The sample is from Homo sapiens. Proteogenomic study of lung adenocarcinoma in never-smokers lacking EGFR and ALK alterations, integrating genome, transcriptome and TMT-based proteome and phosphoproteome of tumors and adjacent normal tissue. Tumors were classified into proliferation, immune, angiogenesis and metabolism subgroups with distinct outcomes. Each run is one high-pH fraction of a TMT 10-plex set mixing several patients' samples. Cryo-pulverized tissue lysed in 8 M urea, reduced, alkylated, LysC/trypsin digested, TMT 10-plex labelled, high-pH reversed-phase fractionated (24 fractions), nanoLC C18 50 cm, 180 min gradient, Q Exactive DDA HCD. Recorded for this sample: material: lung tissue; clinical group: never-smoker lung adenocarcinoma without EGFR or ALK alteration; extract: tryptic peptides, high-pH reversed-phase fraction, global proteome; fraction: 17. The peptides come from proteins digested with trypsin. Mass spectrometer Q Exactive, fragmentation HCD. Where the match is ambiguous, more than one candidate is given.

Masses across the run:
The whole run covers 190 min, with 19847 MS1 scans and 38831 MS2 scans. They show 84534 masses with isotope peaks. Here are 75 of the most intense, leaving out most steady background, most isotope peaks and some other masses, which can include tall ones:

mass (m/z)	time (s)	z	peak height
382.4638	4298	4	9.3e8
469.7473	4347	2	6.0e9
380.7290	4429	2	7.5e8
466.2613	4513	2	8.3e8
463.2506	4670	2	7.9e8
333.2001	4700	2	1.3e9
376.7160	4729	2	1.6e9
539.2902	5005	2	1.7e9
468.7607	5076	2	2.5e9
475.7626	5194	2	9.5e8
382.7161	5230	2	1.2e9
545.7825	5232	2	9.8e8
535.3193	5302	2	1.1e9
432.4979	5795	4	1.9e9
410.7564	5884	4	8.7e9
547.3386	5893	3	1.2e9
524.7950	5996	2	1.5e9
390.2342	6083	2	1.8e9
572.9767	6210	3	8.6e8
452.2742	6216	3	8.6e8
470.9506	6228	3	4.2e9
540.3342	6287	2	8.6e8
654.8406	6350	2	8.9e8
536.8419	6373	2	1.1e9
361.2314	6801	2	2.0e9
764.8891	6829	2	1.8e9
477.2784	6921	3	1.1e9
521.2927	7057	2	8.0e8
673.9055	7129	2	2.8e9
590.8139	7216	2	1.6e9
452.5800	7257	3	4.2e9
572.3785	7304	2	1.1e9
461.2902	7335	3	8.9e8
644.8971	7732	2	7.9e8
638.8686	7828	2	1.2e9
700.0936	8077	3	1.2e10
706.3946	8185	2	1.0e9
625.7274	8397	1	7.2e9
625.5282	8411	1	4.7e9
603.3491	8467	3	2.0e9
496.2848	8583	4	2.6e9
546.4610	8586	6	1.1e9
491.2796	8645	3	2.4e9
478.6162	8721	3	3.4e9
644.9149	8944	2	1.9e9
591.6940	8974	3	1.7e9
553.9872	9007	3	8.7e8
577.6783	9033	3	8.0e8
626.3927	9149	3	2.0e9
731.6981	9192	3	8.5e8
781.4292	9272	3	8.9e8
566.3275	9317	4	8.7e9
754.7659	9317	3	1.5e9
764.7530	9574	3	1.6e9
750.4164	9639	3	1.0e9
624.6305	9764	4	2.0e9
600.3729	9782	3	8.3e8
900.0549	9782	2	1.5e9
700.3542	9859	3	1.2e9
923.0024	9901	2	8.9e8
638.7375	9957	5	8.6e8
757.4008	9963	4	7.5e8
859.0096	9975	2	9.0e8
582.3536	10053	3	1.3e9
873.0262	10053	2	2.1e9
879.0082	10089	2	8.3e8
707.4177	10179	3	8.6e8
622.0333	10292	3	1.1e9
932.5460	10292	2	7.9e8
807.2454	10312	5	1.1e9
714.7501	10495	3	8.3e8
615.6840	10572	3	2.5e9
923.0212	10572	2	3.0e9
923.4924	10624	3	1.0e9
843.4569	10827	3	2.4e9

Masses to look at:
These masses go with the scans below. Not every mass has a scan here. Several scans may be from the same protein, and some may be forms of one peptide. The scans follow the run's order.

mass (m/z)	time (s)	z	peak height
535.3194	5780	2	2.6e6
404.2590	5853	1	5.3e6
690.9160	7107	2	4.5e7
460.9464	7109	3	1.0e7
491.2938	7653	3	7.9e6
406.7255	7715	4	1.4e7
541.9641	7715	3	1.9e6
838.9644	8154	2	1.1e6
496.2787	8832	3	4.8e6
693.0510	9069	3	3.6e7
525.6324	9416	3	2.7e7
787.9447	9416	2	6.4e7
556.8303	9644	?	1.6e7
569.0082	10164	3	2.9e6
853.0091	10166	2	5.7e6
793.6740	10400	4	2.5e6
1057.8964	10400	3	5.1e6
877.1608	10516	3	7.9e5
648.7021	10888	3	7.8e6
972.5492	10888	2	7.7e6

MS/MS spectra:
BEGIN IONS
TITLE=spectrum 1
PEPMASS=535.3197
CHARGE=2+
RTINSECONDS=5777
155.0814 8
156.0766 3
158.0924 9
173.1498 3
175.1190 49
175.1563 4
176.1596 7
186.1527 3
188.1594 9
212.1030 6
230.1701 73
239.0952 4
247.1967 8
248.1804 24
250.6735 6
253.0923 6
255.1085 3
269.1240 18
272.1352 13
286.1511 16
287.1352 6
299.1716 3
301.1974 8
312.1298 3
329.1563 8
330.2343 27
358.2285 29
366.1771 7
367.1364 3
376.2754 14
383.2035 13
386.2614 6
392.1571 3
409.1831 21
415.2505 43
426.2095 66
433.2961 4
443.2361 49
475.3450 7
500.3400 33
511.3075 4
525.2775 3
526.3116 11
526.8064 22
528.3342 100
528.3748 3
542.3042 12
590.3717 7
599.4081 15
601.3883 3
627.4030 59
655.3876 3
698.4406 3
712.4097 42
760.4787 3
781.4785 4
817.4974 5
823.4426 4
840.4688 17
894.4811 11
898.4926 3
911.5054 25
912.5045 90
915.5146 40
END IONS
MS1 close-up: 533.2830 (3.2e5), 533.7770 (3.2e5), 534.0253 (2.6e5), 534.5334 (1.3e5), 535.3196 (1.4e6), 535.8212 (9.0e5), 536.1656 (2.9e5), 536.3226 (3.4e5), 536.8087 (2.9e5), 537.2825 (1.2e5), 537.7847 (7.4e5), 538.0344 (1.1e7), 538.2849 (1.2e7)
Ion assignments: internal PG 155.0814; y(1)-NH3 158.0924; y(1) 175.1190; tag ion 230.1701; internal PGN 269.1240; y(2)-NH3 272.1352; y(3)-NH3 329.1563; a(1) 330.2343; b(1) 358.2285; b(2) 415.2505; y(4)-NH3 426.2095; y(4) 443.2361; a(3) 500.3400; b(3)-NH3 511.3075; y(5)-NH3 525.2775; precursor-H2O++ 526.3116; precursor-NH3++ 526.8064; b(3) 528.3342; y(5) 542.3042; a(4) 599.4081; b(4) 627.4030; y(6) 655.3876; y(7) 712.4097; b(6) 781.4785
Proposed sequence: [+229.1629]-QGIVPGNR
Conf.: firm

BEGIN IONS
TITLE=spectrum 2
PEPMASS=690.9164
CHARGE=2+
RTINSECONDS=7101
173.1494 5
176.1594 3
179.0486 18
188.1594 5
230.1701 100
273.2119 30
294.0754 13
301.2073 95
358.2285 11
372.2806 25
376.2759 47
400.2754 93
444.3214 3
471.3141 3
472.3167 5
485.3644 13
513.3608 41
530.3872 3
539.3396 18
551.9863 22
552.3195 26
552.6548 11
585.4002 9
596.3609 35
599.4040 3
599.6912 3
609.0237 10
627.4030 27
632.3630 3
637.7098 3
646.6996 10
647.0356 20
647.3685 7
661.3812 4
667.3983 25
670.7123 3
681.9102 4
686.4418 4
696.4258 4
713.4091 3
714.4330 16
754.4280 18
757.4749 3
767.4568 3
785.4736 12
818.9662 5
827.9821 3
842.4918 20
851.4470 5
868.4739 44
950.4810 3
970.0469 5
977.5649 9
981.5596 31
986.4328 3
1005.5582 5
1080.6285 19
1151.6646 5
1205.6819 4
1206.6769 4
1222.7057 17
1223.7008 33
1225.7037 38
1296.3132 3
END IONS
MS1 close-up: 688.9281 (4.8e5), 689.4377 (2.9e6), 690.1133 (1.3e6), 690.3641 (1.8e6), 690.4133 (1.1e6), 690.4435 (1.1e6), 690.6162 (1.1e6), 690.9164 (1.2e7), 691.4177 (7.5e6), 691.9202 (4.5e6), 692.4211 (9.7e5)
Ion assignments: tag ion 230.1701; a(1) 273.2119; b(1) 301.2073; a(2) 372.2806; y(1) 376.2759; b(2) 400.2754; a(3) 485.3644; b(3) 513.3608; y(2) 539.3396; y(3) 596.3609; a(4) 599.4040; b(4) 627.4030; y(4) 667.3983; precursor-H2O++ 681.9102; a(5) 686.4418; b(5)-H2O 696.4258; b(5) 714.4330; y(5) 754.4280; a(6) 757.4749; b(6)-H2O 767.4568; b(6) 785.4736; b(7) 842.4918; y(6)-NH3 851.4470; y(6) 868.4739; a(8) 977.5649; y(7) 981.5596; b(8) 1005.5582; y(8) 1080.6285
Proposed sequence: [+229.1629]-AVINSAGYK[+229.1629]
Conf.: firm

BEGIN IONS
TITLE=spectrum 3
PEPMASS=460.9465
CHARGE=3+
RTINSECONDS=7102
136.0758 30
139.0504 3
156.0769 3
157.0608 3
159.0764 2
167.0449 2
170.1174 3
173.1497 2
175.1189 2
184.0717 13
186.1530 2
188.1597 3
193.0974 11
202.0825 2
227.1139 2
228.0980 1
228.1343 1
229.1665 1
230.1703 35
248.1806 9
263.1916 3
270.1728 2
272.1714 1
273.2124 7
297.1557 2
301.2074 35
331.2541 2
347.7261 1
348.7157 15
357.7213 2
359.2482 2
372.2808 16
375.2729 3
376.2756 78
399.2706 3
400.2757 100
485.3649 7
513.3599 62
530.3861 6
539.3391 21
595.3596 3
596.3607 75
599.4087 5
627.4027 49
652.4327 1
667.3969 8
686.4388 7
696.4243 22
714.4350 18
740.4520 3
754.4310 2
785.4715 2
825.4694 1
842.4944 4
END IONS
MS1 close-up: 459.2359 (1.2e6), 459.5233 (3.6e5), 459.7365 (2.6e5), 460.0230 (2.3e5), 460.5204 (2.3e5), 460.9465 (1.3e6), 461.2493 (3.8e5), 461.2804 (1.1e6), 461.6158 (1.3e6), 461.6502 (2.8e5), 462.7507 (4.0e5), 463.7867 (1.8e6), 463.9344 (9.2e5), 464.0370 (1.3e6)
The same neutral mass as scan 2, at another charge and at about the same time. The peaks in common include that scan's b(5), b(6), b(7), y(1), y(2), y(3), y(4) and y(5).
Ion assignments: imm(Y) 136.0758; internal SA 159.0764; internal NS-H2O 184.0717; internal NS 202.0825; internal IN 228.1343; tag ion 230.1703; y(2)++ 270.1728; a(1) 273.2124; b(1) 301.2074; y(1)-NH3 359.2482; a(2) 372.2808; y(1) 376.2756; b(2) 400.2757; a(3) 485.3649; b(3) 513.3599; y(2) 539.3391; y(3) 596.3607; a(4) 599.4087; b(4) 627.4027; y(4) 667.3969; a(5) 686.4388; b(5)-H2O 696.4243; b(5) 714.4350; y(5) 754.4310; b(6) 785.4715; b(7)-NH3 825.4694; b(7) 842.4944
Proposed sequence: [+229.1629]-AVINSAGYK[+229.1629]
Conf.: firm

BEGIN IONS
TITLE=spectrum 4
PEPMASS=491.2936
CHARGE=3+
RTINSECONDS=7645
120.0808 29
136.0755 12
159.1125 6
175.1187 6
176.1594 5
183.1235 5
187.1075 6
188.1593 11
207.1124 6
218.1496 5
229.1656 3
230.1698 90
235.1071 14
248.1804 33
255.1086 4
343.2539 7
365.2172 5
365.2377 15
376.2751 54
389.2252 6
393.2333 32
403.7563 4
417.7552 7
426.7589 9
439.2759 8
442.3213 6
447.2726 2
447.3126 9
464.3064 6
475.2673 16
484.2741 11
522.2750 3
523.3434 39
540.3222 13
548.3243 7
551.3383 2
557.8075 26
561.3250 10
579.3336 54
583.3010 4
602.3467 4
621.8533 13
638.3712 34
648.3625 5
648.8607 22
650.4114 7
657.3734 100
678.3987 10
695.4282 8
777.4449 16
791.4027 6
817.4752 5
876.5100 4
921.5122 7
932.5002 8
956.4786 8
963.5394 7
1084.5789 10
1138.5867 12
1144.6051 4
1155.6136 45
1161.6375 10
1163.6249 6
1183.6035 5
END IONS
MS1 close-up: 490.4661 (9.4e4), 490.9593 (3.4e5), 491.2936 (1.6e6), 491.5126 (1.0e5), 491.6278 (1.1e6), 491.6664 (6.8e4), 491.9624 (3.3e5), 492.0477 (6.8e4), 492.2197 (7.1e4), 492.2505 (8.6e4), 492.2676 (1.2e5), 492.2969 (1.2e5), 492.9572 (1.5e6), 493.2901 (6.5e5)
Ion assignments: imm(F) 120.0808; imm(Y) 136.0755; internal VS-CO 159.1125; internal VS 187.1075; tag ion 230.1698; a(1) 365.2377; y(1) 376.2751; y(4)-NH3++ 389.2252; b(1) 393.2333; b(5)++ 417.7552; y(5)++ 447.2726; a(2) 464.3064; b(6)++ 475.2673; y(2) 523.3434; y(7)++ 540.3222; a(3) 551.3383; b(3)-H2O 561.3250; b(3) 579.3336; y(3) 638.3712; b(4) 678.3987; y(4)-NH3 777.4449; b(5)-NH3 817.4752; y(5)-NH3 876.5100; b(6)-NH3 932.5002; y(6)-NH3 963.5394
Proposed sequence: [+229.1629]-YVSVRDFK[+229.1629]
Conf.: firm

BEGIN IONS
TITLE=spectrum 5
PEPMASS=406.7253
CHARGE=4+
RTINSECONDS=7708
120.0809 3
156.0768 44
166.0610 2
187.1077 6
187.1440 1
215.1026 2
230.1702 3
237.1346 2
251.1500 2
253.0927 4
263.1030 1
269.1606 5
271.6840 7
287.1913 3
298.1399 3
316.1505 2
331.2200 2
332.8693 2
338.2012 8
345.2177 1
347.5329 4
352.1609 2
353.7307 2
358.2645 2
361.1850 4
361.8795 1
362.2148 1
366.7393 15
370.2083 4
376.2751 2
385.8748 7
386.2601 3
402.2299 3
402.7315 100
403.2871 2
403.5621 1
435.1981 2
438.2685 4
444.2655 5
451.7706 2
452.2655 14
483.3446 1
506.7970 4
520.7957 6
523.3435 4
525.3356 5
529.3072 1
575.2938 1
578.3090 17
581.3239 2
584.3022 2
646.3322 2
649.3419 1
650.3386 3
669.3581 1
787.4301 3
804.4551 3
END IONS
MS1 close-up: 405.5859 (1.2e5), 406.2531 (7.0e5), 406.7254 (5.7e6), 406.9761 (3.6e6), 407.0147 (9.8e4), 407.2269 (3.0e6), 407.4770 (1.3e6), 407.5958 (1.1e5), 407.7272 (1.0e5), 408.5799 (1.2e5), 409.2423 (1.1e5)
Ion assignments: imm(F) 120.0809; y(1) 156.0768; internal DV-CO 187.1077; internal DV 215.1026; tag ion 230.1702; internal VH 237.1346; y(2)-H2O 251.1500; internal HD 253.0927; internal FD 263.1030; y(2) 269.1606; b(3)++ 271.6840; b(1) 287.1913; internal DVT-H2O 298.1399; internal DVT 316.1505; b(4)++ 345.2177; b(7)+++ 347.5329; internal DVH 352.1609; a(2) 358.2645; y(6)++ 361.1850; y(3) 370.2083; b(8)+++ 385.8748; b(2) 386.2601; b(5)++ 402.7315; b(6)++ 452.2655; b(7)++ 520.7957; b(3)-NH3 525.3356; b(8)++ 578.3090; y(5) 584.3022; b(5)-NH3 787.4301; b(5) 804.4551
Proposed sequence: [+229.1629]-GVRFDVHDVTLH
Conf.: firm

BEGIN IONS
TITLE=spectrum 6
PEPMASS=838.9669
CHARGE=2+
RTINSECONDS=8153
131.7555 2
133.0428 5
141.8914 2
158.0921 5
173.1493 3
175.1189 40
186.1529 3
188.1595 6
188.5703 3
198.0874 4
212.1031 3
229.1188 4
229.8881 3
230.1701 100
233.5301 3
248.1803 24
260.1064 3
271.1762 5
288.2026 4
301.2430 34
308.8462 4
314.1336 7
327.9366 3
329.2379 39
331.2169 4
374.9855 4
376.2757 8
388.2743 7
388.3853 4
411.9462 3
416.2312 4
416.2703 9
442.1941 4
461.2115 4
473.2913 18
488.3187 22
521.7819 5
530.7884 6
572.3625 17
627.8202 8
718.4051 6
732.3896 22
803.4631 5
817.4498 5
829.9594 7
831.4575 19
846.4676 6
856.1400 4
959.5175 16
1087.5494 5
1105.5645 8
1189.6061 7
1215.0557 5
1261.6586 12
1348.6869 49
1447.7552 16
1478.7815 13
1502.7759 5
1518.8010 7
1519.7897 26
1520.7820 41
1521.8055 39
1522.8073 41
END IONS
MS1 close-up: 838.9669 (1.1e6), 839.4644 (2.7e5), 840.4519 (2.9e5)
Ion assignments: imm(C(cam)) 133.0428; y(1)-NH3 158.0921; y(1) 175.1189; tag ion 230.1701; internal VC[+57.0215] 260.1064; y(2)-NH3 271.1762; y(2) 288.2026; a(1) 301.2430; b(1) 329.2379; a(2) 388.2743; b(2) 416.2703; b(3) 473.2913; y(4) 488.3187; b(4) 572.3625; y(6) 718.4051; b(5) 732.3896; a(6) 803.4631; precursor-H2O++ 829.9594; b(6) 831.4575; y(7) 846.4676; b(7) 959.5175; y(9)-H2O 1087.5494; y(9) 1105.5645; b(9) 1189.6061; y(11) 1261.6586; y(12) 1348.6869
Proposed sequence: [+229.1629]-VSGVC[+57.0215]VQTETVLR
Conf.: firm

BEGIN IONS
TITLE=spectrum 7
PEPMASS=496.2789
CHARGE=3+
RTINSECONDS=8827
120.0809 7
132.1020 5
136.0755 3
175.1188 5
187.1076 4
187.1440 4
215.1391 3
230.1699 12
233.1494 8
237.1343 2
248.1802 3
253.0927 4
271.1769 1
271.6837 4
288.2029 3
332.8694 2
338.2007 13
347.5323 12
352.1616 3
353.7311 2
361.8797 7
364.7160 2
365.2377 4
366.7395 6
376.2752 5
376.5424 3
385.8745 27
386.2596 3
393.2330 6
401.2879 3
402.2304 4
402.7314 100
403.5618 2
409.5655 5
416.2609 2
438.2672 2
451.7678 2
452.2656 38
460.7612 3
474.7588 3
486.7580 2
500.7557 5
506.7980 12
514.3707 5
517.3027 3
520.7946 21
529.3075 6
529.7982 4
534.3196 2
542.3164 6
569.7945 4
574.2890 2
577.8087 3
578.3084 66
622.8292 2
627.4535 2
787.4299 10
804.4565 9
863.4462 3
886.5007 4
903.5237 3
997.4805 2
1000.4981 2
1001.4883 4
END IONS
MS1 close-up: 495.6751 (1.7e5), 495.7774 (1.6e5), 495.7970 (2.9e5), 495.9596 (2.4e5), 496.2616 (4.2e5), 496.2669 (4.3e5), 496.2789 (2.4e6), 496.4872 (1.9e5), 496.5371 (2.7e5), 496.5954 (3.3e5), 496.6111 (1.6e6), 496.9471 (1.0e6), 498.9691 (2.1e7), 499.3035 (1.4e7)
Compared with scan 5, this peptide measures about 137.06 Da lighter. The peaks in common include scan 5's b(2), b(3)++, b(5), b(5)++, b(6)++, b(7)++ and b(8)++. Shifted by that mass: that scan's y(2) to 132.1020 (y(1) here), y(3) to 233.1494 (y(2) here).
Ion assignments: imm(F) 120.0809; y(1) 132.1020; y(2)-H2O 215.1391; tag ion 230.1699; y(2) 233.1494; internal VH 237.1343; internal HD 253.0927; b(3)++ 271.6837; internal DVH 352.1616; b(2) 386.2596; b(5)++ 402.7314; b(6)++ 452.2656; a(3) 514.3707; b(7)++ 520.7946; b(8)-NH3++ 569.7945; b(8)++ 578.3084; b(5)-NH3 787.4299; b(5) 804.4565; b(6)-NH3 886.5007; b(6) 903.5237
Proposed sequence: [+229.1629]-GVRFDVHDVTL
Conf.: firm

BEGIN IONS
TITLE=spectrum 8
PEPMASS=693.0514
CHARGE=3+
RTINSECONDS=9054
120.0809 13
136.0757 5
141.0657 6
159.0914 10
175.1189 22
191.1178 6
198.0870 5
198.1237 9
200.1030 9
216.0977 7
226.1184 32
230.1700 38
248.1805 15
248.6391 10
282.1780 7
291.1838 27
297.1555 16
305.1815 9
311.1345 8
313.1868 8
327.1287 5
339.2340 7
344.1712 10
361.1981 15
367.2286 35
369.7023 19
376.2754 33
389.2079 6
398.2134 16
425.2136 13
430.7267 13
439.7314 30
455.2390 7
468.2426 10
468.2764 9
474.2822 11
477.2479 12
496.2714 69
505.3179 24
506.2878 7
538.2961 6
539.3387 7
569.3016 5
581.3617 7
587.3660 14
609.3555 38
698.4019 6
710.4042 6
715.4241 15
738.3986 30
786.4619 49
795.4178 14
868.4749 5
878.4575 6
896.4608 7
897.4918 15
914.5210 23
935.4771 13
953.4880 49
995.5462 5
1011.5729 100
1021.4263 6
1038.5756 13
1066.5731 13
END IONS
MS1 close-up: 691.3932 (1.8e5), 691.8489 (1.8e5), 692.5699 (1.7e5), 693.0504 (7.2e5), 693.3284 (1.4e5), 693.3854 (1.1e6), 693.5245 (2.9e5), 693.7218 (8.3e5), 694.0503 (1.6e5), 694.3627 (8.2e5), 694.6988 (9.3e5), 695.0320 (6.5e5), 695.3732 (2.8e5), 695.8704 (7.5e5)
Ion assignments: imm(W) 159.0914; y(1) 175.1189; internal GTG-H2O 198.0870; internal PQ-CO 198.1237; internal QA 200.1030; internal GTG 216.0977; internal PQ 226.1184; tag ion 230.1700; b(2)++ 248.6391; internal PQA 297.1555; b(3)++ 305.1815; internal AQL 313.1868; a(1) 339.2340; y(2)-NH3 344.1712; y(2) 361.1981; b(1) 367.2286; b(4)++ 369.7023; b(5)-H2O++ 389.2079; b(5)++ 398.2134; internal PQAQ 425.2136; b(6)-H2O++ 439.7314; b(7)-H2O++ 468.2426; a(2) 468.2764; y(3) 474.2822; b(7)++ 477.2479; b(2) 496.2714; y(8)++ 506.2878; internal PQAQL 538.2961; a(3) 581.3617; y(4) 587.3660; b(3) 609.3555; y(5)-NH3 698.4019; a(4) 710.4042; y(5) 715.4241; b(4) 738.3986; y(6) 786.4619; b(5) 795.4178; a(6) 868.4749; b(6)-H2O 878.4575; b(6) 896.4608; y(7)-NH3 897.4918; y(7) 914.5210; b(7)-H2O 935.4771; b(7) 953.4880; y(8) 1011.5729; a(8) 1038.5756; b(8) 1066.5731
Proposed sequence: [+229.1629]-HEIEGTGLPQAQLLWR
Conf.: firm

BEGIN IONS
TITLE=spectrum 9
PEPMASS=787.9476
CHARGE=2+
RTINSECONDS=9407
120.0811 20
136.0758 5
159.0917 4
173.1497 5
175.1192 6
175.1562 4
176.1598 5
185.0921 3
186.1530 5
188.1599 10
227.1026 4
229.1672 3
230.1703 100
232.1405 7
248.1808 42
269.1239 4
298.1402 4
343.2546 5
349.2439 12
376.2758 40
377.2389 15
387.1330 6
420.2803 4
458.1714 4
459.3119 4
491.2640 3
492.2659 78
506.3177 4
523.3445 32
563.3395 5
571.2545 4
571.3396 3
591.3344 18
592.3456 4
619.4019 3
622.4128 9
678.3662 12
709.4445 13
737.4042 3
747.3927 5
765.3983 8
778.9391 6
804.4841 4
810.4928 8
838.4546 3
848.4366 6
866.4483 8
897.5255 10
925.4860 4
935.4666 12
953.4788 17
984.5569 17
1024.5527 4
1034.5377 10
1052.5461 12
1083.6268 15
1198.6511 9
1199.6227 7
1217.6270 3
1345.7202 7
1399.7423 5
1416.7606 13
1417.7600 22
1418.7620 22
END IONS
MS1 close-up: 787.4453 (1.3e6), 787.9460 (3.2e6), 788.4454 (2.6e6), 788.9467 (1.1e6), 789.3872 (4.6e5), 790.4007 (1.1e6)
Ion assignments: imm(F) 120.0811; tag ion 230.1703; a(1) 349.2439; y(1) 376.2758; b(1) 377.2389; b(2) 492.2659; y(2)-NH3 506.3177; y(2) 523.3445; a(3) 563.3395; b(3) 591.3344; y(3) 622.4128; b(4) 678.3662; y(4) 709.4445; a(5) 737.4042; b(5)-H2O 747.3927; b(5) 765.3983; precursor-H2O++ 778.9391; y(5) 810.4928; a(6) 838.4546; b(6)-H2O 848.4366; b(6) 866.4483; y(6) 897.5255; a(7) 925.4860; b(7)-H2O 935.4666; b(7) 953.4788; y(7) 984.5569; a(8) 1024.5527; b(8)-H2O 1034.5377; b(8) 1052.5461; y(8) 1083.6268; y(9) 1198.6511; b(9) 1199.6227
Proposed sequence: [+229.1629]-FDVSSTSVFK[+229.1629]
Conf.: firm

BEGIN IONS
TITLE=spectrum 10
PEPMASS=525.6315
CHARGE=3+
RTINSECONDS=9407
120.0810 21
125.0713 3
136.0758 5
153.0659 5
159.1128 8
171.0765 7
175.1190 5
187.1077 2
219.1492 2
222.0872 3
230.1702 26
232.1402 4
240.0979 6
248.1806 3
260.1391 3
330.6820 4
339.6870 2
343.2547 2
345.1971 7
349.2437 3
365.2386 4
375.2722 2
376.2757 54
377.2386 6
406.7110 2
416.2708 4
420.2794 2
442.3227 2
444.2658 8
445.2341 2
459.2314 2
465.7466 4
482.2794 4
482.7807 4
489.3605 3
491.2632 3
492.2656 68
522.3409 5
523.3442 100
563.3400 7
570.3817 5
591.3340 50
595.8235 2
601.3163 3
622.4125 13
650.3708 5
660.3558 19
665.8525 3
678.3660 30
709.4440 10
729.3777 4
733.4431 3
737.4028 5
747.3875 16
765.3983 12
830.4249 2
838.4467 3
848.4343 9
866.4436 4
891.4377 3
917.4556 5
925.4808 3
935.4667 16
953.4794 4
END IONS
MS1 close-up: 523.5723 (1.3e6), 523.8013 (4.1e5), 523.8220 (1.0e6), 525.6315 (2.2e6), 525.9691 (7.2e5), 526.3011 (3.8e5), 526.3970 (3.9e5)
The same neutral mass as scan 9, at another charge and at about the same time. Shared peaks include that scan's b(4), b(5), b(6), b(7), y(1), y(2), y(3) and y(4).
Ion assignments: imm(F) 120.0810; internal VS-CO 159.1128; internal VS 187.1077; tag ion 230.1702; a(1) 349.2437; y(1) 376.2757; b(1) 377.2386; b(2) 492.2656; y(2) 523.3442; a(3) 563.3400; b(3) 591.3340; y(3) 622.4125; a(4) 650.3708; b(4)-H2O 660.3558; b(4) 678.3660; y(4) 709.4440; a(5) 737.4028; b(5)-H2O 747.3875; b(5) 765.3983; a(6) 838.4467; b(6)-H2O 848.4343; b(6) 866.4436; a(7) 925.4808; b(7)-H2O 935.4667; b(7) 953.4794
Proposed sequence: [+229.1629]-FDVSSTSVFK[+229.1629]
Conf.: firm

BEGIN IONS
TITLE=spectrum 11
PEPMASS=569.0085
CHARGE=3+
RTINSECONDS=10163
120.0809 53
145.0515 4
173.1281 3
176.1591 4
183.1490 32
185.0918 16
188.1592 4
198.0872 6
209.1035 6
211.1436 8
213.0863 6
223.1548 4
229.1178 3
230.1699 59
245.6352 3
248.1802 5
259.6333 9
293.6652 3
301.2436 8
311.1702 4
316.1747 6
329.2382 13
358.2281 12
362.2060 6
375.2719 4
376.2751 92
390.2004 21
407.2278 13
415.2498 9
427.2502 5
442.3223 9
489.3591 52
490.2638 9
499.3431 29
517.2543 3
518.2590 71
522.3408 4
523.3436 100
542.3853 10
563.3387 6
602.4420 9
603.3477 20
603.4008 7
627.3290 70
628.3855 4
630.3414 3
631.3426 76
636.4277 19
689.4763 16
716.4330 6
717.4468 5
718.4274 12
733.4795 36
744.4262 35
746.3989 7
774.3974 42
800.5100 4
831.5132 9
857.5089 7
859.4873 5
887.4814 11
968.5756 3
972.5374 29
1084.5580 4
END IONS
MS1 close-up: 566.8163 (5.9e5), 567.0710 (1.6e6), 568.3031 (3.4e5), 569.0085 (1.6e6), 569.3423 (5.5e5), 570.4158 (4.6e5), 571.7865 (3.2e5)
Ion assignments: imm(F) 120.0809; internal PI-CO 183.1490; internal DP-CO 185.0918; internal PI 211.1436; internal DP 213.0863; internal LD 229.1178; tag ion 230.1699; a(1) 362.2060; y(1) 376.2751; b(1) 390.2004; a(2) 490.2638; b(2) 518.2590; y(2) 523.3436; a(3) 603.3477; b(3) 631.3426; y(3) 636.4277; a(4) 716.4330; y(4) 733.4795; b(4) 744.4262; b(5) 857.5089; b(6) 972.5374
Proposed sequence: [+229.1629]-C[+57.0215]QLILDPIFK[+229.1629]
Conf.: firm

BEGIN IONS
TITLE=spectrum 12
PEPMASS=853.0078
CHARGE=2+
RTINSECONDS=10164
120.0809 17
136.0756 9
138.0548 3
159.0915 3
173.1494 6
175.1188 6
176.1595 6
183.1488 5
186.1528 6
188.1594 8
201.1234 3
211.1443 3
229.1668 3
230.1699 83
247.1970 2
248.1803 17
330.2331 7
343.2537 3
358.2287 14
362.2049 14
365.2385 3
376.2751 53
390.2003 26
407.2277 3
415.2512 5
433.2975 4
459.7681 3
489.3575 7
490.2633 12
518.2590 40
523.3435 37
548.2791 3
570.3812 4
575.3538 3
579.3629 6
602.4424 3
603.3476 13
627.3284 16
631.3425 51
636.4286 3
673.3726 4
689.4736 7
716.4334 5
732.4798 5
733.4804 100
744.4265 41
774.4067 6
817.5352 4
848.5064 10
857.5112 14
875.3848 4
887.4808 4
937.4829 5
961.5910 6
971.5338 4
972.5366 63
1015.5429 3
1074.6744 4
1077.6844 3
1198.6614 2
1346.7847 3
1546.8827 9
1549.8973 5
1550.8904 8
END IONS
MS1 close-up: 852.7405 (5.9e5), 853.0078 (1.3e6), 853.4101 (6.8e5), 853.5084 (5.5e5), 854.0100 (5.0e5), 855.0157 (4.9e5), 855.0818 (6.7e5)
Same neutral mass as scan 11, at another charge and at about the same time. Recurring here: scan 11's b(3), b(4), b(5), b(6), y(1), y(2), y(3) and y(4).
Ion assignments: imm(F) 120.0809; internal PI-CO 183.1488; internal PI 211.1443; tag ion 230.1699; a(1) 362.2049; y(1) 376.2751; b(1) 390.2003; a(2) 490.2633; b(2) 518.2590; y(2) 523.3435; a(3) 603.3476; b(3) 631.3425; y(3) 636.4286; a(4) 716.4334; y(4) 733.4804; b(4) 744.4265; y(5) 848.5064; b(5) 857.5112; y(6) 961.5910; b(6) 972.5366; y(7) 1074.6744
Proposed sequence: [+229.1629]-C[+57.0215]QLILDPIFK[+229.1629]
Conf.: firm

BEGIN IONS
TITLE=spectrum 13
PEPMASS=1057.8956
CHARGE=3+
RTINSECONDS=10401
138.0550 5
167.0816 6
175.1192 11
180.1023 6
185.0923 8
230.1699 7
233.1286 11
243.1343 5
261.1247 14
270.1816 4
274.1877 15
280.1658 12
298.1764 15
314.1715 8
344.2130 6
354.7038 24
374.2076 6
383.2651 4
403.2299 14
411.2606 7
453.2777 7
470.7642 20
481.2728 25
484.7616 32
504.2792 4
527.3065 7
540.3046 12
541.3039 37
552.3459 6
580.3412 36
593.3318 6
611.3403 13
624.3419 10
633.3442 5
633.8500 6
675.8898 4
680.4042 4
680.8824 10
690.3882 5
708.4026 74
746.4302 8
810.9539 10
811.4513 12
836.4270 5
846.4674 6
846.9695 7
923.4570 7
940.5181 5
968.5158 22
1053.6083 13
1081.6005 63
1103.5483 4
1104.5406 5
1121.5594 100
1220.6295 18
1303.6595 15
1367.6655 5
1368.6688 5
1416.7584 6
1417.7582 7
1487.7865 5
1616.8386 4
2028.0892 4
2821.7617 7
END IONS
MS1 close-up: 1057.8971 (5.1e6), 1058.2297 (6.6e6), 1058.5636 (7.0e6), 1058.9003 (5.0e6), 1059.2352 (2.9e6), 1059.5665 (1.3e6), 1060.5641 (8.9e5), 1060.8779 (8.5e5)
Ion assignments: internal PS-H2O 167.0816; y(1) 175.1192; internal PS 185.0923; tag ion 230.1699; internal PY-CO 233.1286; internal LE 243.1343; internal PY 261.1247; y(2) 274.1877; internal IPS-H2O 280.1658; internal IPS 298.1764; internal LEA 314.1715; b(1) 344.2130; b(4)++ 354.7038; internal PYI 374.2076; y(3) 403.2299; internal IPSI 411.2606; a(2) 453.2777; b(2) 481.2728; b(6)++ 484.7616; y(4) 504.2792; internal PSILE 540.3046; b(7)++ 541.3039; a(3) 552.3459; b(3) 580.3412; internal PSILEA 611.3403; b(9)-H2O++ 624.3419; b(9)++ 633.3442; b(9)++ iso1 633.8500; a(4) 680.4042; b(10)-H2O++ 680.8824; b(4)-H2O 690.3882; b(4) 708.4026; b(11)++ 746.4302; b(12)++ 810.9539; b(12)++ iso1 811.4513; y(7) 836.4270; b(13)++ 846.4674; b(13)++ iso1 846.9695; y(8) 923.4570; a(6) 940.5181; b(6) 968.5158; a(7) 1053.6083; b(7) 1081.6005; y(10)-H2O 1103.5483; y(10)-NH3 1104.5406; y(10) 1121.5594; y(11) 1220.6295; y(12)-CH4SO 1303.6595; y(12) 1367.6655; y(12) iso1 1368.6688; y(13)-CH4SO 1416.7584; y(13)-CH4SO iso1 1417.7582; y(14)-CH4SO 1487.7865; y(15)-CH4SO 1616.8386
Proposed sequence: [+229.1629]-NHVQPYIPSILEALM[+15.9949]VPTSQGFTEVR
Conf.: firm

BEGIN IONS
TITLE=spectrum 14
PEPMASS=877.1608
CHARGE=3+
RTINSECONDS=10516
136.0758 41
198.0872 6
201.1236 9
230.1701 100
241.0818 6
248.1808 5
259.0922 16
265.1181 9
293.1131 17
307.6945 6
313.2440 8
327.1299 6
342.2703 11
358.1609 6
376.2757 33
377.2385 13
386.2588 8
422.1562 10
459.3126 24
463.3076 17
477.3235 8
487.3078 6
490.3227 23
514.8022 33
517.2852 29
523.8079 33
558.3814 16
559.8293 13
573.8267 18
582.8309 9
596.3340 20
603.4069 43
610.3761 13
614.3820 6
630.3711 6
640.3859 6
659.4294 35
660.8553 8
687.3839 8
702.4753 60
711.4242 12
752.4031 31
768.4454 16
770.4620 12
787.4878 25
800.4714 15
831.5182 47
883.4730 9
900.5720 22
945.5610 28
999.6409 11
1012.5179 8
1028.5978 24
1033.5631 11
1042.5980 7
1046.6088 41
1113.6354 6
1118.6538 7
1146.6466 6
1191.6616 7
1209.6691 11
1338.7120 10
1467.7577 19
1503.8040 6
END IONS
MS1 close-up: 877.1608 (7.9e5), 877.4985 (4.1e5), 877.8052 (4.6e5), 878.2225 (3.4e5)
Ion assignments: imm(Y) 136.0758; tag ion 230.1701; internal EEV 358.1609; y(1) 376.2757; b(1) 377.2385; internal YEE 422.1562; y(2)-CH4SO 459.3126; b(2) 490.3227; y(7)-NH3++ 523.8079; y(3)-CH4SO 558.3814; b(3) 603.4069; y(4)-CH4SO 659.4294; b(4) 702.4753; y(5)-CH4SO 787.4878; b(5) 831.5182; y(6)-CH4SO 900.5720; b(6) 945.5610; y(7)-CH4SO 999.6409; b(7)-H2O 1028.5978; b(7) 1046.6088; b(8)-H2O 1191.6616; b(8) 1209.6691; b(9) 1338.7120; b(10) 1467.7577
Proposed sequence: [+229.1629]-FILVENTYEEVVLQTVM[+15.9949]K[+229.1629]
Conf.: firm

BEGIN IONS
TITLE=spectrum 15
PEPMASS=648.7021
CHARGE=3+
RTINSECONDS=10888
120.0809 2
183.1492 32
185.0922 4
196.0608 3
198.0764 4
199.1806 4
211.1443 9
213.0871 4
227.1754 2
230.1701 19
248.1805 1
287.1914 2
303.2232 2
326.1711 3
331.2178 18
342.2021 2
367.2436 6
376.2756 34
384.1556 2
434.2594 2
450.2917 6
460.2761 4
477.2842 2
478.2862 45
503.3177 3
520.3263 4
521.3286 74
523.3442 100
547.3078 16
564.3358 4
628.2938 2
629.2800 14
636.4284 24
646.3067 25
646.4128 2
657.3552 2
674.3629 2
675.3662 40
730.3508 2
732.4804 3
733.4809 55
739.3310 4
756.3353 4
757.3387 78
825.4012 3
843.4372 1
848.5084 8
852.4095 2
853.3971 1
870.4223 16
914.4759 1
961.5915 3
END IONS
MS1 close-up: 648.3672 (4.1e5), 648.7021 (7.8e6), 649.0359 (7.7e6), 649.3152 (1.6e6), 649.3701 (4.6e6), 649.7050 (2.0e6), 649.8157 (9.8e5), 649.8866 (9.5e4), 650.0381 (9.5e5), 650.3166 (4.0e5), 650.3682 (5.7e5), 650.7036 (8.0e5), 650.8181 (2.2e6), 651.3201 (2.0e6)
Compared with scan 11, this peptide measures about 239.08 Da heavier. Recurring here: that scan's y(1), y(2), y(3) and y(4). Moved by the same mass: that scan's b(1) to 629.2800 (b(3) here), b(2) to 757.3387 (b(4) here), b(3) to 870.4223 (b(5) here).
Ion assignments: imm(F) 120.0809; internal PI-CO 183.1492; internal DP-CO 185.0922; internal LI-CO 199.1806; internal PI 211.1443; internal DP 213.0871; internal LI 227.1754; tag ion 230.1701; a(1) 303.2232; internal LDP 326.1711; b(1) 331.2178; internal ILD 342.2021; y(4)++ 367.2436; y(1) 376.2756; a(2) 450.2917; b(2)-H2O 460.2761; b(2) 478.2862; y(2) 523.3442; b(3) 629.2800; y(3) 636.4284; y(4) 733.4809; b(4)-H2O 739.3310; b(4) 757.3387; y(5) 848.5084; b(5)-H2O 852.4095; b(5)-NH3 853.3971; b(5) 870.4223; y(6) 961.5915
Proposed sequence: [+229.1629]-TFC[+47.9847]QLILDPIFK[+229.1629]
Conf.: good

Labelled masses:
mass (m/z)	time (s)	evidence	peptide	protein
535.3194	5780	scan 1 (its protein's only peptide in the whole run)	[+229.1629]-QGIVPGNR	BCAR1 (or a close relative) (rests on one peptide)
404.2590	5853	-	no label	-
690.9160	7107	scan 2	[+229.1629]-AVINSAGYK[+229.1629]	NIBAN2
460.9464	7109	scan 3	[+229.1629]-AVINSAGYK[+229.1629]	NIBAN2
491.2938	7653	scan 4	[+229.1629]-YVSVRDFK[+229.1629]	SUB1
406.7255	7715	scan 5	[+229.1629]-GVRFDVHDVTLH	EEF2
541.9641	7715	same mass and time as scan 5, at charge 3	[+229.1629]-GVRFDVHDVTLH	EEF2
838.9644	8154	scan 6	[+229.1629]-VSGVC[+57.0215]VQTETVLR	EEF2
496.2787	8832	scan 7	[+229.1629]-GVRFDVHDVTL	EEF2
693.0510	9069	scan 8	[+229.1629]-HEIEGTGLPQAQLLWR	NIBAN2
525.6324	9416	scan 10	[+229.1629]-FDVSSTSVFK[+229.1629]	NIBAN2
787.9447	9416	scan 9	[+229.1629]-FDVSSTSVFK[+229.1629]	NIBAN2
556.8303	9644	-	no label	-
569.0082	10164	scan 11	[+229.1629]-C[+57.0215]QLILDPIFK[+229.1629]	EEF2
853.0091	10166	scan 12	[+229.1629]-C[+57.0215]QLILDPIFK[+229.1629]	EEF2
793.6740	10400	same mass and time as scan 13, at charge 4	[+229.1629]-NHVQPYIPSILEALM[+15.9949]VPTSQGFTEVR	NIBAN2
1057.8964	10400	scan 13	[+229.1629]-NHVQPYIPSILEALM[+15.9949]VPTSQGFTEVR	NIBAN2
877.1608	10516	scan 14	[+229.1629]-FILVENTYEEVVLQTVM[+15.9949]K[+229.1629]	NIBAN2
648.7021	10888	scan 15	[+229.1629]-TFC[+47.9847]QLILDPIFK[+229.1629]	EEF2
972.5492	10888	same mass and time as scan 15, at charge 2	[+229.1629]-TFC[+47.9847]QLILDPIFK[+229.1629]	EEF2

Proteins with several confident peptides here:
- Scans 2, 3, 8, 9, 10, 13 and 14: 5 peptides of Protein Niban 2 (NIBAN2, Q96TA1). These scans cover residues 46-61, 115-123, 337-362, 421-430 and 530-547 of its 746 residues.
- Scans 5, 6, 7, 11, 12 and 15: 5 peptides of Elongation factor 2 (EEF2, P13639). These scans cover residues 132-144, 288-299 and 699-710 of its 858 residues.